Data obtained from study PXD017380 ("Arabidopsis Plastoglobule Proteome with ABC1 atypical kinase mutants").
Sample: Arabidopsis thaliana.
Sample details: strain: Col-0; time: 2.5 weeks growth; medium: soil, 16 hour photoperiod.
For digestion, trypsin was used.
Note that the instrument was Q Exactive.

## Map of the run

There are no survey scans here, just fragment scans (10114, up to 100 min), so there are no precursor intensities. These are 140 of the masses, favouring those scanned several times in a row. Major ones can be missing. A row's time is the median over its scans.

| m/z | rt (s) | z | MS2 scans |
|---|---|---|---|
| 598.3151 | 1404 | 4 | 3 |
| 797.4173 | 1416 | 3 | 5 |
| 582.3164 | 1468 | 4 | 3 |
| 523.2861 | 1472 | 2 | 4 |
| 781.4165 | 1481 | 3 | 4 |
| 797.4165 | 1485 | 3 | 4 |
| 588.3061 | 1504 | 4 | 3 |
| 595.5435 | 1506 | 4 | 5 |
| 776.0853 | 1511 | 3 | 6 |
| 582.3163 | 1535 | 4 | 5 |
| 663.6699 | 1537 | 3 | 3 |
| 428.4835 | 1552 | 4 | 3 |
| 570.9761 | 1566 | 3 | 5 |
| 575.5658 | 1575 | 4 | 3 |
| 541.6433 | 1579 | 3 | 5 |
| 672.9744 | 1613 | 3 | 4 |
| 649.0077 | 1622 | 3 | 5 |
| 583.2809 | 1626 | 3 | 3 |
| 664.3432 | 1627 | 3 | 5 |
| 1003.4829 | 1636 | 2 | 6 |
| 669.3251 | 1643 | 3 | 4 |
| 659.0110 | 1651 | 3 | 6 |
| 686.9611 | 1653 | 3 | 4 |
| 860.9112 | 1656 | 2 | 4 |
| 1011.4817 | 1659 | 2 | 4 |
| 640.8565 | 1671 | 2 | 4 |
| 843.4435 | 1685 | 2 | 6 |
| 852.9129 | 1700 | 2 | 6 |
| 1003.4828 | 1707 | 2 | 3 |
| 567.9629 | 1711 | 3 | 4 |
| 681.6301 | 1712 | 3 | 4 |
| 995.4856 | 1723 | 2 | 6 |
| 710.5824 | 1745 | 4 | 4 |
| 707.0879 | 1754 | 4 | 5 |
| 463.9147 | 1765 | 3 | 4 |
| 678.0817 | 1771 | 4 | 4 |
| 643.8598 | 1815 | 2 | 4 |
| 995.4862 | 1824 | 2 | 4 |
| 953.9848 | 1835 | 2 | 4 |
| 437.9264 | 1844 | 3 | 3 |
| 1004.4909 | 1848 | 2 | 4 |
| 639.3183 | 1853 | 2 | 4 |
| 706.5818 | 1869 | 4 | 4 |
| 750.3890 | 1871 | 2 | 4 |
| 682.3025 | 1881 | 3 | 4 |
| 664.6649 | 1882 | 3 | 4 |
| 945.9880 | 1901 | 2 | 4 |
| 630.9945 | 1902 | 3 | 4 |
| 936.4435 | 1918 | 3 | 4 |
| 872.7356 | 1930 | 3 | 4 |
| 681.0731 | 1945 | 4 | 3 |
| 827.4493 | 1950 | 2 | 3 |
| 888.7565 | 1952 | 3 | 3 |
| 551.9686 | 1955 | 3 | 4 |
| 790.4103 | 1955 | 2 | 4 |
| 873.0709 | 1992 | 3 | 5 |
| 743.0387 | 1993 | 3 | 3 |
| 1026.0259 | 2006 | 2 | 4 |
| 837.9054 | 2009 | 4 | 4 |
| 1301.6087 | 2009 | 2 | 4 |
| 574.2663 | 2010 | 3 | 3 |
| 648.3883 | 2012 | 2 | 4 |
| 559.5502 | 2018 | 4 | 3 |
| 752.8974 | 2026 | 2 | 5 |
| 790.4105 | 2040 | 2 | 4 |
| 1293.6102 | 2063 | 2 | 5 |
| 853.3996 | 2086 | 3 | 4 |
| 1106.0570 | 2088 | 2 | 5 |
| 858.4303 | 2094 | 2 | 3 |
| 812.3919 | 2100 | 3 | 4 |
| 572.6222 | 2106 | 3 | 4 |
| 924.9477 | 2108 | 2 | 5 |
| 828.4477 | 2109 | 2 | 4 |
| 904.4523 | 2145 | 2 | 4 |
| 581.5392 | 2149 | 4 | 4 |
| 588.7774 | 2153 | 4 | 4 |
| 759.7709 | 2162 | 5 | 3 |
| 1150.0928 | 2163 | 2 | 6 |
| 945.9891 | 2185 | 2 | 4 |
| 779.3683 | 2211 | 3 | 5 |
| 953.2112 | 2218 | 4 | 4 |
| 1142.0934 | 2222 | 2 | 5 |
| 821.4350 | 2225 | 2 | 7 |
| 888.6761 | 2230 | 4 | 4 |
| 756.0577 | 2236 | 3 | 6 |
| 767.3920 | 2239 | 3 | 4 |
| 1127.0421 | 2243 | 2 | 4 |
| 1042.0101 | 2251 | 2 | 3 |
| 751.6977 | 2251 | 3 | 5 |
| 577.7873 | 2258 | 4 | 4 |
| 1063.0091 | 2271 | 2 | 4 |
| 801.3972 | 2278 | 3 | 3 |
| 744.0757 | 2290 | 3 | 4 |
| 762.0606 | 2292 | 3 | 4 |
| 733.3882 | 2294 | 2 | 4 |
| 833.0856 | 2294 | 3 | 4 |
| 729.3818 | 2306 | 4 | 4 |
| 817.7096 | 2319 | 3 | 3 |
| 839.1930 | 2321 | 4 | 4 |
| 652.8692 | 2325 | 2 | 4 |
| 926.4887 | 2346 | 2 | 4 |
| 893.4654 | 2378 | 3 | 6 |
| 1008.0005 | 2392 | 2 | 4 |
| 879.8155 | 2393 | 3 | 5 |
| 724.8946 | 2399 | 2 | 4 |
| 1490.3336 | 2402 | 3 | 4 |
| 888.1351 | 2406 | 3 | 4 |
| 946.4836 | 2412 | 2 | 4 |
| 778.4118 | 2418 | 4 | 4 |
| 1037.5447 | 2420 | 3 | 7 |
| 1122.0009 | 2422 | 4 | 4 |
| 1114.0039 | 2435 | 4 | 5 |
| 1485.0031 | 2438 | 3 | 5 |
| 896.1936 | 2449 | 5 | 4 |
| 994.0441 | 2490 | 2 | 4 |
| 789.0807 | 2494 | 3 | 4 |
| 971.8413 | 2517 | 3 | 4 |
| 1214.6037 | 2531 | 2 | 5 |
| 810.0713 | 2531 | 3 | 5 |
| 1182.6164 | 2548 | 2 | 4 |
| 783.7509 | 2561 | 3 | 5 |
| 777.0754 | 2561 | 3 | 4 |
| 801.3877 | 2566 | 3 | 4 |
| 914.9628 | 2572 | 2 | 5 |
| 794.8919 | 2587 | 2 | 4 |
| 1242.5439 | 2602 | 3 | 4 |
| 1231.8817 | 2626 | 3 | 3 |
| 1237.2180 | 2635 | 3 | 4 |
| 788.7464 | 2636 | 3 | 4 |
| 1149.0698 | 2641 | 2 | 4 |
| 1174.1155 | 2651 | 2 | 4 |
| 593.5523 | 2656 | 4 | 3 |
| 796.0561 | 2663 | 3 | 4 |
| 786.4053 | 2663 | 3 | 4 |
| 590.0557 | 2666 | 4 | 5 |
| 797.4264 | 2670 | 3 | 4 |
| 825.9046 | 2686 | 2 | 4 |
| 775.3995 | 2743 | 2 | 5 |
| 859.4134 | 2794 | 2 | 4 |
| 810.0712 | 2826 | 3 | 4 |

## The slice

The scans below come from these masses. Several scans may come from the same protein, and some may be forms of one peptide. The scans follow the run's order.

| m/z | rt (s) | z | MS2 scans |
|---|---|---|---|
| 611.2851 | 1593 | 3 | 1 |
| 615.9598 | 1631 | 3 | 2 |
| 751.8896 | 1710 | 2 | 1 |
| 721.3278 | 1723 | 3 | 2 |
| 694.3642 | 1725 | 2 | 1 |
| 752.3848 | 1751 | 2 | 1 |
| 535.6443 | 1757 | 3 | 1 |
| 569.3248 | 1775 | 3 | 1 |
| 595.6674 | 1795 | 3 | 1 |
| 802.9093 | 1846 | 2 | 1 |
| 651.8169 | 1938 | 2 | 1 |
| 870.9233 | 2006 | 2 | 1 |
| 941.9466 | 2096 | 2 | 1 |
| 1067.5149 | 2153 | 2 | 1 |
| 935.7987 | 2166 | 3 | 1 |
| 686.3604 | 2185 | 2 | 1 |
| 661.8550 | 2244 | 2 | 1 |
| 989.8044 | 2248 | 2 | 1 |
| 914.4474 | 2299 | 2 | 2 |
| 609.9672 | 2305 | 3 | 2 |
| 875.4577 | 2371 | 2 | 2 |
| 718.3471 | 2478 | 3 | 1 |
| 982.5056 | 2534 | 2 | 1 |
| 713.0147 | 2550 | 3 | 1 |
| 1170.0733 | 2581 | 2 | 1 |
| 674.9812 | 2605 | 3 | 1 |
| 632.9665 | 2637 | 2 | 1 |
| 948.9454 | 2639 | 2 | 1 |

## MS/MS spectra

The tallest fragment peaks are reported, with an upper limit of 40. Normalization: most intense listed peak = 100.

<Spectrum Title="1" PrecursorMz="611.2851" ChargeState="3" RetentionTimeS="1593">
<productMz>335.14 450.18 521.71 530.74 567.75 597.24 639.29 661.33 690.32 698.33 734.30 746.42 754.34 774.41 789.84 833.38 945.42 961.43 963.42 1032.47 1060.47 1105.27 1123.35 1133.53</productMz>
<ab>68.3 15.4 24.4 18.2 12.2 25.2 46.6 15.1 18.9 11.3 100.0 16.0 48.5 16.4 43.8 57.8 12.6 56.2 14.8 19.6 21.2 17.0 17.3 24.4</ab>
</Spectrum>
First choice: GPVATEGSTAQVHFDC(cam)R
Confidence: 99%
Protein: Peptidyl-prolyl cis-trans isomerase FKBP18, chloroplastic (FKBP18, Q9LM71)
Peak identities:
450.18	y3
597.24	y4
639.29	y11++
734.30	y5
754.34	y13++
789.84	y14++
833.38	y6
961.43	y7
1032.47	y8
1133.53	y9

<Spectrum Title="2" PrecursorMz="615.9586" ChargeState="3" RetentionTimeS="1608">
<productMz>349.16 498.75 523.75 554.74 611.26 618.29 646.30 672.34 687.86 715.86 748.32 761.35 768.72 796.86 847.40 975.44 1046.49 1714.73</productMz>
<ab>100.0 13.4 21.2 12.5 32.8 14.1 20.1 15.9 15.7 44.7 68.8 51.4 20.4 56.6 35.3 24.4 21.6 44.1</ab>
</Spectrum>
Against scan 1, the neutral mass is about 14.02 Da heavier. Shifted by that mass: scan 1's y4 to 611.26, y5 to 748.32, y6 to 847.40, y7 to 975.44, y8 to 1046.49.
First choice: GPVATEGSTAQVHFDC(cam)R(me)
Confidence: 80%
Alternative assignments: GPVATEGSTAQVHFD(me)C(cam)R (5%)
These differ only in where the modification sits.
Protein: Peptidyl-prolyl cis-trans isomerase FKBP18, chloroplastic (FKBP18, Q9LM71)
Peak identities (top candidate):
349.16	y2
523.75	y8++
611.26	y4
646.30	y11++
748.32	y5
761.35	y13++
796.86	y14++
847.40	y6
975.44	y7
1046.49	y8

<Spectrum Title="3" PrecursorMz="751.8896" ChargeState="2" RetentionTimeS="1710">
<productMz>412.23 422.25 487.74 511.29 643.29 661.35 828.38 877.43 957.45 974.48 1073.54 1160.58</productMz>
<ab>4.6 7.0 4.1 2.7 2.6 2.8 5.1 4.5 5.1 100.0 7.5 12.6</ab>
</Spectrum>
First choice: LSAASVPSESLENAK
Confidence: 90%
Protein: UP6 (AXX17_At1g17500, A0A178WKQ2)
Peak identities:
412.23	b5-H2O
487.74	y9++
511.29	b6-H2O
643.29	internal PSESLE
661.35	y6
877.43	y8
957.45	y9-NH3
974.48	y9
1073.54	y10
1160.58	y11

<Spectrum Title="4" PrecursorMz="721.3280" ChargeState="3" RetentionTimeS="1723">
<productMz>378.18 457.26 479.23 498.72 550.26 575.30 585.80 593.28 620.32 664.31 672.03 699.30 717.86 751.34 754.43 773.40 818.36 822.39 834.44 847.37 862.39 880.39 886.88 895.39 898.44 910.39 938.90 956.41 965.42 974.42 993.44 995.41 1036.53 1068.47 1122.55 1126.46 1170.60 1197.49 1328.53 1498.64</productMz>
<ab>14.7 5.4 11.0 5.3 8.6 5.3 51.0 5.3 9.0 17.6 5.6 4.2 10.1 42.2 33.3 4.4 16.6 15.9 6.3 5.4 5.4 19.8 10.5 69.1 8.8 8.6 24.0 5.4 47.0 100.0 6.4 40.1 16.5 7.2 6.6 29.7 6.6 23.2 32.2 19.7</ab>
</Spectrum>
First choice: TIASPGHGIMAMDESNATC(pam)GK
Confidence: 70%
Protein: Fructose-bisphosphate aldolase 1, chloroplastic (FBA1, Q9SJU4), if the peptide is right
Peak identities:
378.18	y3
479.23	y4
550.26	y5
593.28	internal PGHGIM
664.31	y6
751.34	y7
818.36	y15++
834.44	b9
862.39	y8-H2O
880.39	y8
886.88	y17-NH3++
895.39	y17++
938.90	y18++
965.42	y19-H2O++
974.42	y19++
995.41	y9
1036.53	b11
1126.46	y10
1197.49	y11
1328.53	y12

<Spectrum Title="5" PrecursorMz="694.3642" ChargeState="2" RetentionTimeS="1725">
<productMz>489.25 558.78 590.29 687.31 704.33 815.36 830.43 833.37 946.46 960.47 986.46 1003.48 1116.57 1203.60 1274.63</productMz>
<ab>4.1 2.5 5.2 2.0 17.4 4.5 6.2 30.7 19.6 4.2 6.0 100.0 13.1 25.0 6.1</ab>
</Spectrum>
First choice: LASIGLENTEANR
Confidence: 99%
Protein: Fructose-bisphosphate aldolase 1, chloroplastic (FBA1, Q9SJU4)
Peak identities:
558.78	y10++
590.29	y5
687.31	y6-NH3
704.33	y6
815.36	y7-H2O
833.37	y7
946.46	y8
986.46	y9-NH3
1003.48	y9
1116.57	y10
1203.60	y11
1274.63	y12

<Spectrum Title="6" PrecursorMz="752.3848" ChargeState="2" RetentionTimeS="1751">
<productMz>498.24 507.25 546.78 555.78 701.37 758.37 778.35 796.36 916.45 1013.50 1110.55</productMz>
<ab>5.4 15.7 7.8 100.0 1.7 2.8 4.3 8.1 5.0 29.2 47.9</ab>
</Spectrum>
First choice: FFVPPGTGGGGGGTPAK
Confidence: 90%
Protein: Cytochrome b6-f complex iron-sulfur subunit, chloroplastic (petC, Q9ZR03)
Peak identities:
498.24	y13-H2O++
507.25	y13++
546.78	y14-H2O++
555.78	y14++
758.37	y10
916.45	y12
1013.50	y13
1110.55	y14

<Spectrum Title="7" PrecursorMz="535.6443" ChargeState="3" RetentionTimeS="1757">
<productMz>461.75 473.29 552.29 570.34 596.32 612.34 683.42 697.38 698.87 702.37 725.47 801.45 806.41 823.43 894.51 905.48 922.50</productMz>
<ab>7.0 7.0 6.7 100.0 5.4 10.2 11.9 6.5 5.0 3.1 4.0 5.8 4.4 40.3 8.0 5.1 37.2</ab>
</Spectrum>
First choice: KLEPSGPNVLPLNAR
Confidence: 90%
Protein: Alternative NAD(P)H-ubiquinone oxidoreductase C1, chloroplastic/mitochondrial (NDC1, Q8GXR9)
Peak identities:
461.75	b9++
570.34	y5
612.34	b6
683.42	y6
806.41	b8-NH3
823.43	b8
894.51	a9
905.48	b9-NH3
922.50	b9

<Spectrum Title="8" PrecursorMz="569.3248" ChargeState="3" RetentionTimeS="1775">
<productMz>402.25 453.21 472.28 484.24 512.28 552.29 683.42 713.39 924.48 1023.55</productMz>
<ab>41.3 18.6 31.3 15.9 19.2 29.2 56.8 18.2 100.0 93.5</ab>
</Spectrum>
Against scan 7, the neutral mass is about 101.04 Da heavier. Shared peaks include that scan's y6. Shifted by that mass, divided by the ion's charge: that scan's b6 to 713.39 (b7 here), b8 to 924.48 (b9 here), b9 to 1023.55 (b10 here), b9++ to 512.28 (b10++ here).
First choice: TKLEPSGPNVLPLNAR
Confidence: 90%
Protein: Alternative NAD(P)H-ubiquinone oxidoreductase C1, chloroplastic/mitochondrial (NDC1, Q8GXR9)
Peak identities:
453.21	internal PSGPN
472.28	b4
512.28	b10++
683.42	y6
713.39	b7
924.48	b9
1023.55	b10

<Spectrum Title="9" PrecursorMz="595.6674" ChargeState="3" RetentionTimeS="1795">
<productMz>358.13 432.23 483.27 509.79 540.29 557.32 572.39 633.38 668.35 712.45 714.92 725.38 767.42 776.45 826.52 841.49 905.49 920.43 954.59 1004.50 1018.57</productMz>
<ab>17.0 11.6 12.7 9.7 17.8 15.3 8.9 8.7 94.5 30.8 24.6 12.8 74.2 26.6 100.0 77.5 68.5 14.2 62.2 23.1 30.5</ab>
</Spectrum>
First choice: HVVFGQVIEGM(ox)K(cam)LVR
Confidence: 70%
Protein: Peptidyl-prolyl cis-trans isomerase CYP20-3, chloroplastic (CYP20-3, P34791), if the peptide is right
Peak identities:
432.23	internal VFGQ
483.27	b4
509.79	y8++
540.29	b5
572.39	y4
668.35	b6
712.45	y6-CH4SO
767.42	b7
776.45	y6
841.49	y7-CH4SO
905.49	y7
1018.57	y8

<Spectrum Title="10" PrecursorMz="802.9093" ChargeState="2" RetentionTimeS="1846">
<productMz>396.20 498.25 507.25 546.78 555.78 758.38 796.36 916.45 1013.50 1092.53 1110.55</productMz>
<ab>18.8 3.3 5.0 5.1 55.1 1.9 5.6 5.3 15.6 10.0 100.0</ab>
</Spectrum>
Relative to scan 6, the neutral mass is about 101.05 Da heavier. The peaks in common include that scan's y10, y12, y13, y13++, y14 and y14++.
First choice: TFFVPPGTGGGGGGTPAK
Confidence: 90%
Protein: Cytochrome b6-f complex iron-sulfur subunit, chloroplastic (petC, Q9ZR03)
Peak identities:
396.20	b3
498.25	y13-H2O++
507.25	y13++
546.78	y14-H2O++
555.78	y14++
758.38	y10
916.45	y12
1013.50	y13
1092.53	y14-H2O
1110.55	y14

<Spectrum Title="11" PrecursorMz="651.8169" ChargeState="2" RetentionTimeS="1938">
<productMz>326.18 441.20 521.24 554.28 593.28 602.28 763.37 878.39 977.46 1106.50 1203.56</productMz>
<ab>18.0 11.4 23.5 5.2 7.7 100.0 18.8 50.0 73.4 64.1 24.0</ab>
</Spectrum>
First choice: VPEVDLEGMEGK
Confidence: 99%
Protein: Ferredoxin-thioredoxin reductase subunit A1, chloroplastic (FTRA1, Q9FHL4)
Peak identities:
326.18	b3
441.20	internal PEVD
521.24	y5
554.28	internal PEVDL
593.28	y11-H2O++
602.28	y11++
763.37	y7
878.39	y8
977.46	y9
1106.50	y10
1203.56	y11

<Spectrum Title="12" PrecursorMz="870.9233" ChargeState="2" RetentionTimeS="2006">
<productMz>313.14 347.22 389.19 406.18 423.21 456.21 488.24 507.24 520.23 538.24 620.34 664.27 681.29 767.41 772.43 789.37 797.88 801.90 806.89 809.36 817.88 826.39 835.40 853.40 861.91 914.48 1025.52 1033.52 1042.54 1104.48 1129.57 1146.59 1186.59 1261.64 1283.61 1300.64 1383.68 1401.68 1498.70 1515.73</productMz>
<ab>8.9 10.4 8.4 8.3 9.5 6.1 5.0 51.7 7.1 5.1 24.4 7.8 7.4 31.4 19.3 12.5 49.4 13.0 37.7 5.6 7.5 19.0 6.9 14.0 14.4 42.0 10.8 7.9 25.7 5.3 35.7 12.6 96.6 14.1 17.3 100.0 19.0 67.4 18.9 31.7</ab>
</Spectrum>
First choice: AGPNTNGSQFFIC(cam)TVK
Confidence: 99%
Protein: Peptidyl-prolyl cis-trans isomerase CYP20-3, chloroplastic (CYP20-3, P34791)
Peak identities:
347.22	y3
620.34	y5
681.29	b8-H2O
767.41	y6
797.88	y14-H2O++
806.89	y14++
809.36	b9-H2O
826.39	y15-H2O++
835.40	y15++
861.91	precursor-H2O++
914.48	y7
1025.52	y8-NH3
1042.54	y8
1104.48	b11-NH3
1129.57	y9
1186.59	y10
1283.61	y11-NH3
1300.64	y11
1383.68	y12-H2O
1401.68	y12
1498.70	y13-NH3
1515.73	y13

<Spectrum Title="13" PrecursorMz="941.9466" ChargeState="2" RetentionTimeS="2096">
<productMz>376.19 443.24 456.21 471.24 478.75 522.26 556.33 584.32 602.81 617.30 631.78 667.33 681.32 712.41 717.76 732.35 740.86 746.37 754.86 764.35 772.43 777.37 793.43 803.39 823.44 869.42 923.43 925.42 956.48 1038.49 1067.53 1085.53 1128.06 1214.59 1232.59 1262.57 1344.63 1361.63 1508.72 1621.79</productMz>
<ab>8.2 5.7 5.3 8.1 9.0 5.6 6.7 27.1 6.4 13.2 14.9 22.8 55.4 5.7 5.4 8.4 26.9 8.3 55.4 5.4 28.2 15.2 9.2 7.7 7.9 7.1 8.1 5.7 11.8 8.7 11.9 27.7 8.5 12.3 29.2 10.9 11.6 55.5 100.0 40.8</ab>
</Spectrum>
First choice: FVSHLKEDEFEFIDQ
Confidence: 99%
Protein: Ferredoxin-thioredoxin reductase subunit A1, chloroplastic (FTRA1, Q9FHL4)
Peak identities:
443.24	a4
471.24	b4
478.75	b8++
522.26	y4
556.33	a5
584.32	b5
681.32	b11++
712.41	b6
754.86	b12++
823.44	b7-H2O
956.48	b8
1085.53	b9
1214.59	b10-H2O
1232.59	b10
1344.63	b11-NH3
1361.63	b11
1508.72	b12
1621.79	b13

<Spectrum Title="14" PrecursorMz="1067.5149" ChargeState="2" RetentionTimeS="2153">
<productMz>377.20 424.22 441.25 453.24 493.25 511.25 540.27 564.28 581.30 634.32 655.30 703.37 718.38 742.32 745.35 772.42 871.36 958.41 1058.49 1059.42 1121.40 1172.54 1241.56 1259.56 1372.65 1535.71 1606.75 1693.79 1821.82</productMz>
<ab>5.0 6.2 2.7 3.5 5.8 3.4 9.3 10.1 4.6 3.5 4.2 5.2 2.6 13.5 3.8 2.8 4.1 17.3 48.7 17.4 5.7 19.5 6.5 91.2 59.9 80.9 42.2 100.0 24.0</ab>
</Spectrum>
First choice: QALQSAYLSLTSESDYTEK
Confidence: 99%
Protein: Plasma membrane fusion protein (At5g42765, F4K329)
Peak identities:
377.20	y3
424.22	b4-NH3
441.25	b4
511.25	b5-NH3
540.27	y4
581.30	b6-H2O
655.30	y5
742.32	y6
745.35	b7-NH3
871.36	y7
958.41	y8
1058.49	precursor-H2O++
1172.54	y10
1241.56	y11-H2O
1259.56	y11
1372.65	y12
1535.71	y13
1606.75	y14
1693.79	y15
1821.82	y16

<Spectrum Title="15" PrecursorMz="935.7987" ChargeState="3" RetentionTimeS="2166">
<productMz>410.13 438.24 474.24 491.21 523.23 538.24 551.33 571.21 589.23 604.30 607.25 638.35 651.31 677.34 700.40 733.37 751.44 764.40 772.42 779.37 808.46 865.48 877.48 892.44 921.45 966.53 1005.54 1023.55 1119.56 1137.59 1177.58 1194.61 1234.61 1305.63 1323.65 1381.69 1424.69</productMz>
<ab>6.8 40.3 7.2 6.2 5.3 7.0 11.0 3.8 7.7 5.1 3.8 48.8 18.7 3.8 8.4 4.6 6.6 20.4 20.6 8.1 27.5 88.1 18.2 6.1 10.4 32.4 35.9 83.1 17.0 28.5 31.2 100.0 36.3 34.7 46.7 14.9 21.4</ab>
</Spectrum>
First choice: IIKDFM(ox)IQGGDFTEGNGTGGISIYGAK
Confidence: 99%
Protein: Peptidyl-prolyl cis-trans isomerase CYP20-3, chloroplastic (CYP20-3, P34791)
Peak identities:
438.24	y4
523.23	internal DFM(ox)I
551.33	y5
638.35	y6
733.37	b13-NH3++
751.44	y7
764.40	b6
808.46	y8
865.48	y9
877.48	b7
966.53	y10
1005.54	b8
1023.55	y11
1137.59	y12
1177.58	y13-NH3
1194.61	y13
1234.61	b11
1305.63	y14-H2O
1323.65	y14
1381.69	b12
1424.69	y15

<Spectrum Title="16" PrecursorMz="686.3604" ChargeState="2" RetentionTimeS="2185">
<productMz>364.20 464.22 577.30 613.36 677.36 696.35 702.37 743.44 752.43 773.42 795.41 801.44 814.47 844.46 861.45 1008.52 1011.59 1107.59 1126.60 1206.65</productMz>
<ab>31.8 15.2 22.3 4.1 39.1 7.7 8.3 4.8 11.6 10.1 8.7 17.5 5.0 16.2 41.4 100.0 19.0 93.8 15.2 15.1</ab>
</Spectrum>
First choice: (fo)-HVVFGQVIEGMK
Confidence: 90%
Protein: Peptidyl-prolyl cis-trans isomerase CYP20-3, chloroplastic (CYP20-3, P34791)
Peak identities:
364.20	b3
464.22	y4
577.30	y5
677.36	precursor-H2O++
696.35	b6
795.41	b7
861.45	y8
1008.52	y9
1107.59	y10
1206.65	y11

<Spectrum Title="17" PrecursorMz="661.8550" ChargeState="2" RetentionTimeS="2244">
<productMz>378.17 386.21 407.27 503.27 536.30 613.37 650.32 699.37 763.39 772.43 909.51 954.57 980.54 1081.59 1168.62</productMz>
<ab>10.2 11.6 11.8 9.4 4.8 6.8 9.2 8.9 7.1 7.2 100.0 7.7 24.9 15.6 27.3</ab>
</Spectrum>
First choice: GPSTAPIYEFLK
Confidence: 99%
Protein: Phospholipid hydroperoxide glutathione peroxidase 1, chloroplastic (GPX1, P52032)
Peak identities:
407.27	y3
536.30	y4
650.32	internal PIYEF
699.37	y5
909.51	y7
980.54	y8
1081.59	y9
1168.62	y10

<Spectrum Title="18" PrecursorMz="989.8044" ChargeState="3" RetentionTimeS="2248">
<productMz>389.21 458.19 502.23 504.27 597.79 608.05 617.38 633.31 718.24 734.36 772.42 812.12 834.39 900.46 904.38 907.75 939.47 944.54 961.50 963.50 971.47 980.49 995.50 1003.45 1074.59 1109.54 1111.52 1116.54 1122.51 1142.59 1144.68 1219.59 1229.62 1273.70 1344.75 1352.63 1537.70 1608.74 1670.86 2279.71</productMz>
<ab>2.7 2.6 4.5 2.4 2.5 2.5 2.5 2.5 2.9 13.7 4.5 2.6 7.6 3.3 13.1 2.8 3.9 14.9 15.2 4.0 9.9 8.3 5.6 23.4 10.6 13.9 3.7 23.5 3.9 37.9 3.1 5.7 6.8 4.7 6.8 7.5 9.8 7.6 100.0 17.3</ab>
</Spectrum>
First choice: VHSNSDTYVLLEAGQDEQFVTEDELK selected as M+1
Confidence: 90%
Protein: Protein CHLORORESPIRATORY REDUCTION 7, chloroplastic (CRR7, Q9FL87)
Peak identities:
502.23	b9++
504.27	y4
633.31	y5
734.36	y6
904.38	b8
980.49	y8
1003.45	b9
1116.54	b10
1219.59	y10-H2O
1229.62	b11
1352.63	y11
1537.70	y13
1608.74	y14

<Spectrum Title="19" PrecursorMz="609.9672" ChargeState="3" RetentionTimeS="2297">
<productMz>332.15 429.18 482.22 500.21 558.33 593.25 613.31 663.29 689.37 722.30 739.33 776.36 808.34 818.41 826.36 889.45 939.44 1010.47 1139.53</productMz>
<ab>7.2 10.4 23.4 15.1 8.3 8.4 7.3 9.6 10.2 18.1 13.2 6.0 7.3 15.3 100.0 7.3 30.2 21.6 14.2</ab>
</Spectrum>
First choice: LIYPAMEALSQEYGDK
Confidence: 90%
Protein: Thioredoxin X, chloroplastic (ATHX, Q8LD49)
Peak identities:
482.22	y4
500.21	internal PAMEA
558.33	b5
689.37	b6
722.30	y6-NH3
739.33	y6
808.34	y7-H2O
818.41	b7
826.36	y7
889.45	b8
939.44	y8
1010.47	y9
1139.53	y10

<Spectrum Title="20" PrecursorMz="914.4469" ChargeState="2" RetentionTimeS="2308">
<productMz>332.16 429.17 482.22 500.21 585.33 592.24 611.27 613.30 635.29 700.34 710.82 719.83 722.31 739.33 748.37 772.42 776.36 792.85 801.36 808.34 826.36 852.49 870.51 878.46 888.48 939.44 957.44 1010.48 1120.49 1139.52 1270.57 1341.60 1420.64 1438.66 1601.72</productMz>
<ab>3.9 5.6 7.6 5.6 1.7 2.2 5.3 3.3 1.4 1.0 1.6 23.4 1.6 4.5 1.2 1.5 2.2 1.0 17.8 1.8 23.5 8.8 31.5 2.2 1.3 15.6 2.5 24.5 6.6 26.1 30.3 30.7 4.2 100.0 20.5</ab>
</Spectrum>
Same neutral mass as scan 19, in a different charge state and at about the same time. Shared peaks include that scan's y4, y6, y7, y8, y9 and y10.
First choice: LIYPAMEALSQEYGDK
Confidence: 99%
Protein: Thioredoxin X, chloroplastic (ATHX, Q8LD49)
Peak identities:
482.22	y4
611.27	y5
613.30	internal PAMEAL
710.82	y13-H2O++
719.83	y13++
722.31	y6-NH3
739.33	y6
792.85	y14-NH3++
801.36	y14++
826.36	y7
939.44	y8
1010.48	y9
1139.52	y10
1270.57	y11
1341.60	y12
1420.64	y13-H2O
1438.66	y13
1601.72	y14

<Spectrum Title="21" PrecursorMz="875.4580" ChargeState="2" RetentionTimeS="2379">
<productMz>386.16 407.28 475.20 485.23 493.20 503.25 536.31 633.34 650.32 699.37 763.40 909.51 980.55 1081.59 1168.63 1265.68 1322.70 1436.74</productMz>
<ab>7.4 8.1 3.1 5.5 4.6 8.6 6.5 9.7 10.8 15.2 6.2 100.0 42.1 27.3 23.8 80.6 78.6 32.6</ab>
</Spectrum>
Against scan 17, the neutral mass is about 427.21 Da heavier. The peaks in common include scan 17's y4, y5, y7, y8, y9 and y10.
First choice: VDVNGPSTAPIYEFLK
Confidence: 99%
Protein: Phospholipid hydroperoxide glutathione peroxidase 1, chloroplastic (GPX1, P52032)
Peak identities:
485.23	b5
503.25	internal PIYE
536.31	y4
633.34	y11++
650.32	internal PIYEF
699.37	y5
763.40	internal PIYEFL
909.51	y7
980.55	y8
1081.59	y9
1168.63	y10
1265.68	y11
1322.70	y12
1436.74	y13

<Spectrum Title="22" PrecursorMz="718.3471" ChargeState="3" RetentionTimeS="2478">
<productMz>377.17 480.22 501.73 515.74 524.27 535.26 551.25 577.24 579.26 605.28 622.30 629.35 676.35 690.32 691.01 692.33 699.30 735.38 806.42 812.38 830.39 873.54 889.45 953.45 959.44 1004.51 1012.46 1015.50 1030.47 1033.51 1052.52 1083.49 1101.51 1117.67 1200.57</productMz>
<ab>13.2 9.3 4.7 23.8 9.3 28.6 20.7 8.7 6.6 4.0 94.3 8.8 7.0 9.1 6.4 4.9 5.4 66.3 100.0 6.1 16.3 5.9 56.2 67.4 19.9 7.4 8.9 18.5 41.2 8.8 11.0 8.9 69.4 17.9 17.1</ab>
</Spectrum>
First choice: EKGEDASIEAAVM(ox)AISSC(cam)LR
Confidence: 90%
Protein: Thylakoid lumenal 15.0 kDa protein 2, chloroplastic (At5g52970, Q9LVV5)
Peak identities:
480.22	b9++
515.74	b10++
535.26	y4
551.25	b11++
622.30	y5
699.30	b7-H2O
735.38	y6
806.42	y7
812.38	b8-H2O
830.39	b8
889.45	y8-CH4SO
953.45	y8
959.44	b9
1012.46	b10-H2O
1030.47	b10
1052.52	y9
1083.49	b11-H2O
1101.51	b11
1200.57	b12

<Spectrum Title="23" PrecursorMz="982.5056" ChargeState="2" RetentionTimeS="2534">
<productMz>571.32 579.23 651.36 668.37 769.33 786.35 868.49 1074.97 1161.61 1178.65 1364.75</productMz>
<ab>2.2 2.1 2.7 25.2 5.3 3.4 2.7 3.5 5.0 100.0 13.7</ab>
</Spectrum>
First choice: GWLENWPVNSLPPDLAR
Confidence: 90%
Protein: Protein CHLORORESPIRATORY REDUCTION 7, chloroplastic (CRR7, Q9FL87)
Peak identities:
571.32	y5
668.37	y6
769.33	b6-NH3
786.35	b6
868.49	y8
1178.65	y11

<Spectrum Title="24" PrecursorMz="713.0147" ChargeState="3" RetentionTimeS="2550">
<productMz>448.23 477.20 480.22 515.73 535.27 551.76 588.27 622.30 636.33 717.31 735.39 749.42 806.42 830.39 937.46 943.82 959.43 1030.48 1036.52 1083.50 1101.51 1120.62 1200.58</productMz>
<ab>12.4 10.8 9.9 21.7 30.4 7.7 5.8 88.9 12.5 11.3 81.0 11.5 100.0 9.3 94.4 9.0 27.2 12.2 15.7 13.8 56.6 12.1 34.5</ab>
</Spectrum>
Compared with scan 22, this peptide measures about 16.00 Da lighter. Recurring here: that scan's b10, b10++, b11, b12, y4, y5, y6 and y7. Shifted by that mass: scan 22's y8 to 937.46, y9 to 1036.52.
First choice: EKGEDASIEAAVMAISSC(cam)LR
Confidence: 99%
Protein: Thylakoid lumenal 15.0 kDa protein 2, chloroplastic (At5g52970, Q9LVV5)
Peak identities:
448.23	y3
480.22	b9++
515.73	b10++
535.27	y4
622.30	y5
717.31	b7
735.39	y6
806.42	y7
830.39	b8
937.46	y8
959.43	b9
1030.48	b10
1036.52	y9
1083.50	b11-H2O
1101.51	b11
1200.58	b12

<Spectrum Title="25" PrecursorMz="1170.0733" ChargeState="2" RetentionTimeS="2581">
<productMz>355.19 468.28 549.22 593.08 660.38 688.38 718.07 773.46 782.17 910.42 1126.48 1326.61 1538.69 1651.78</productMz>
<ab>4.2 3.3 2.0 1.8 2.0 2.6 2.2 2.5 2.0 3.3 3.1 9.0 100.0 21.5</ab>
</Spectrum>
First choice: YGLPSGLLPDTVTDFTLSDDGR
Confidence: 60%
Protein: hypothetical protein (AT9943_LOCUS19608, A0A7G2F8W7), if the peptide is right
Peak identities:
468.28	internal PSGLL
549.22	y5
910.42	y8
1326.61	y12
1538.69	y14
1651.78	y15

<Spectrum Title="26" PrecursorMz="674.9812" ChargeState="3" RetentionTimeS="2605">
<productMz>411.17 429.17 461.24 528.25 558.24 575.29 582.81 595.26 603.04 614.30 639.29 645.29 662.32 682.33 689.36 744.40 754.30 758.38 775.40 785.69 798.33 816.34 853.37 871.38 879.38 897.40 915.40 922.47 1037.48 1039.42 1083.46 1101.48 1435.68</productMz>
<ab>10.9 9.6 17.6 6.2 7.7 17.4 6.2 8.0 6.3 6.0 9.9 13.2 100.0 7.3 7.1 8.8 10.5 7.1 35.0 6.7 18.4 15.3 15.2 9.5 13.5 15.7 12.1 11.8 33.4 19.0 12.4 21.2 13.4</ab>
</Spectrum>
First choice: EFTSVIDVADFLSNGQEK and an aluminium ion in place of three protons (+23.958 Da), position not fixed by the fragments
Confidence: 40%
Protein: Thylakoid lumenal 15.0 kDa protein 2, chloroplastic (At5g52970, Q9LVV5), if the peptide is right
Peak identities:
429.17	internal NGQE
461.24	y4
575.29	y5
645.29	y6-NH3
662.32	y6
758.38	y7-NH3
775.40	y7
798.33	b7-H2O
816.34	b7
897.40	b8-H2O
915.40	b8
922.47	y8
1037.48	y9
1083.46	b10-H2O
1101.48	b10

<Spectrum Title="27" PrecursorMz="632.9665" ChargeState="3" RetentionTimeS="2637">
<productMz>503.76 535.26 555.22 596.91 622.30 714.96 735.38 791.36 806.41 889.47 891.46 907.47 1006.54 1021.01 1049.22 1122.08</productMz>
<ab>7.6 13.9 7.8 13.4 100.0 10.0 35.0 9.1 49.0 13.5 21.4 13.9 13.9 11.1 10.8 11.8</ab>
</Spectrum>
First choice: GEDASIEAAVM(ox)AISSC(cam)LR selected as M+1
Confidence: 60%
Protein: Thylakoid lumenal 15.0 kDa protein 2, chloroplastic (At5g52970, Q9LVV5), if the peptide is right
Peak identities:
535.26	y4
622.30	y5
735.38	y6
806.41	y7

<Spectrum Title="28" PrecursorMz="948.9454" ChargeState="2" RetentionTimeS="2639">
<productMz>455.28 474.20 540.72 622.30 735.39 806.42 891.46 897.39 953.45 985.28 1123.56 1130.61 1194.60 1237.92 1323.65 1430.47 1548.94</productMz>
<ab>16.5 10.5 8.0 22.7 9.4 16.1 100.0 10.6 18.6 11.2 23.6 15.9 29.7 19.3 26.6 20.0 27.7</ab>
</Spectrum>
First choice: GEDASIEAAVM(ox)AISSC(cam)LR selected as M+1
Confidence: 90%
Protein: Thylakoid lumenal 15.0 kDa protein 2, chloroplastic (At5g52970, Q9LVV5)
Peak identities:
622.30	y5
735.39	y6
806.42	y7
953.45	y8
1123.56	y10
1130.61	y11-CH4SO
1194.60	y11
1323.65	y12

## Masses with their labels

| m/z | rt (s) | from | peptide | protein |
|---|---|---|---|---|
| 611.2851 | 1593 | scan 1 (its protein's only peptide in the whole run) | GPVATEGSTAQVHFDC(cam)R | FKBP18 (rests on one peptide) |
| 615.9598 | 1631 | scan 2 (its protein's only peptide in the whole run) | GPVATEGSTAQVHFDC(cam)R(me) (site uncertain) | FKBP18 (rests on one peptide) |
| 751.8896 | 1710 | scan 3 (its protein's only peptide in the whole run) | LSAASVPSESLENAK | UP6 (A0A178WKQ2) (rests on one peptide) |
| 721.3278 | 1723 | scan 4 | TIASPGHGIMAMDESNATC(pam)GK (uncertain) | FBA1, if the peptide is right |
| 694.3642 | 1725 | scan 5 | LASIGLENTEANR | FBA1 |
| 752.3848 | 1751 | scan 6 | FFVPPGTGGGGGGTPAK | petC |
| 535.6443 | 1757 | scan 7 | KLEPSGPNVLPLNAR | NDC1 |
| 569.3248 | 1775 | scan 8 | TKLEPSGPNVLPLNAR | NDC1 |
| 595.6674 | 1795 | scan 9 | HVVFGQVIEGM(ox)K(cam)LVR (uncertain) | CYP20-3, if the peptide is right |
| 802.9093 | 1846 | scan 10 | TFFVPPGTGGGGGGTPAK | petC |
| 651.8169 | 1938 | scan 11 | VPEVDLEGMEGK | FTRA1 |
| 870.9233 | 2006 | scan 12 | AGPNTNGSQFFIC(cam)TVK | CYP20-3 |
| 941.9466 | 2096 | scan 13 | FVSHLKEDEFEFIDQ | FTRA1 |
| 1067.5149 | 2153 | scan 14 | QALQSAYLSLTSESDYTEK | Plasma membrane fusion protein (F4K329) |
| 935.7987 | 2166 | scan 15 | IIKDFM(ox)IQGGDFTEGNGTGGISIYGAK | CYP20-3 |
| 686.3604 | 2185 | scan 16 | (fo)-HVVFGQVIEGMK | CYP20-3 |
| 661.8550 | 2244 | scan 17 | GPSTAPIYEFLK | GPX1 |
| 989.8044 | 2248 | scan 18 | VHSNSDTYVLLEAGQDEQFVTEDELK selected as M+1 | CRR7 |
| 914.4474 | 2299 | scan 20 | LIYPAMEALSQEYGDK | ATHX |
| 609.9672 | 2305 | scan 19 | LIYPAMEALSQEYGDK | ATHX |
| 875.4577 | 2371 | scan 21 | VDVNGPSTAPIYEFLK | GPX1 |
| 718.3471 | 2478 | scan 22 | EKGEDASIEAAVM(ox)AISSC(cam)LR | At5g52970 |
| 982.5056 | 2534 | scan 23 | GWLENWPVNSLPPDLAR | CRR7 |
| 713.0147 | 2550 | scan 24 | EKGEDASIEAAVMAISSC(cam)LR | At5g52970 |
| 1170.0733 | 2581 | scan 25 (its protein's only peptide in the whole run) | YGLPSGLLPDTVTDFTLSDDGR (uncertain) | hypothetical protein (A0A7G2F8W7), if the peptide is right (rests on one peptide) |
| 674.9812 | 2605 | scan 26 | EFTSVIDVADFLSNGQEK plus an aluminium ion in place of three protons (+23.958 Da), site not determined (only a guess) | At5g52970, if the peptide is right |
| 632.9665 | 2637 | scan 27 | GEDASIEAAVM(ox)AISSC(cam)LR selected as M+1 (uncertain) | At5g52970, if the peptide is right |
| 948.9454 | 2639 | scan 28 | GEDASIEAAVM(ox)AISSC(cam)LR selected as M+1 | At5g52970 |

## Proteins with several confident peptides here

- Scans 6 and 10: 2 peptides of Cytochrome b6-f complex iron-sulfur subunit, chloroplastic (petC, Q9ZR03). These scans cover residues 89-106 of its 229 residues.
- Scans 7 and 8: 2 peptides of Alternative NAD(P)H-ubiquinone oxidoreductase C1, chloroplastic/mitochondrial (NDC1, Q8GXR9). These scans cover residues 359-374 of its 519 residues.
- Scans 11 and 13: 2 peptides of Ferredoxin-thioredoxin reductase subunit A1, chloroplastic (FTRA1, Q9FHL4). These scans cover residues 122-133 and 168-182 of its 182 residues.
- Scans 12, 15 and 16: 3 peptides of Peptidyl-prolyl cis-trans isomerase CYP20-3, chloroplastic (CYP20-3, P34791). These scans cover residues 147-173, 194-209 and 217-228 of its 260 residues. Scan 9 may belong here too.
- Scans 17 and 21: 2 peptides of Phospholipid hydroperoxide glutathione peroxidase 1, chloroplastic (GPX1, P52032). These scans cover residues 172-187 of its 236 residues.
- Scans 18 and 23: 2 peptides of Protein CHLORORESPIRATORY REDUCTION 7, chloroplastic (CRR7, Q9FL87). These scans cover residues 75-100 and 105-121 of its 156 residues.
- Scans 22, 24 and 28: 2 peptides of Thylakoid lumenal 15.0 kDa protein 2, chloroplastic (At5g52970, Q9LVV5). These scans cover residues 192-211 of its 223 residues. Scans 26 and 27 may belong here too.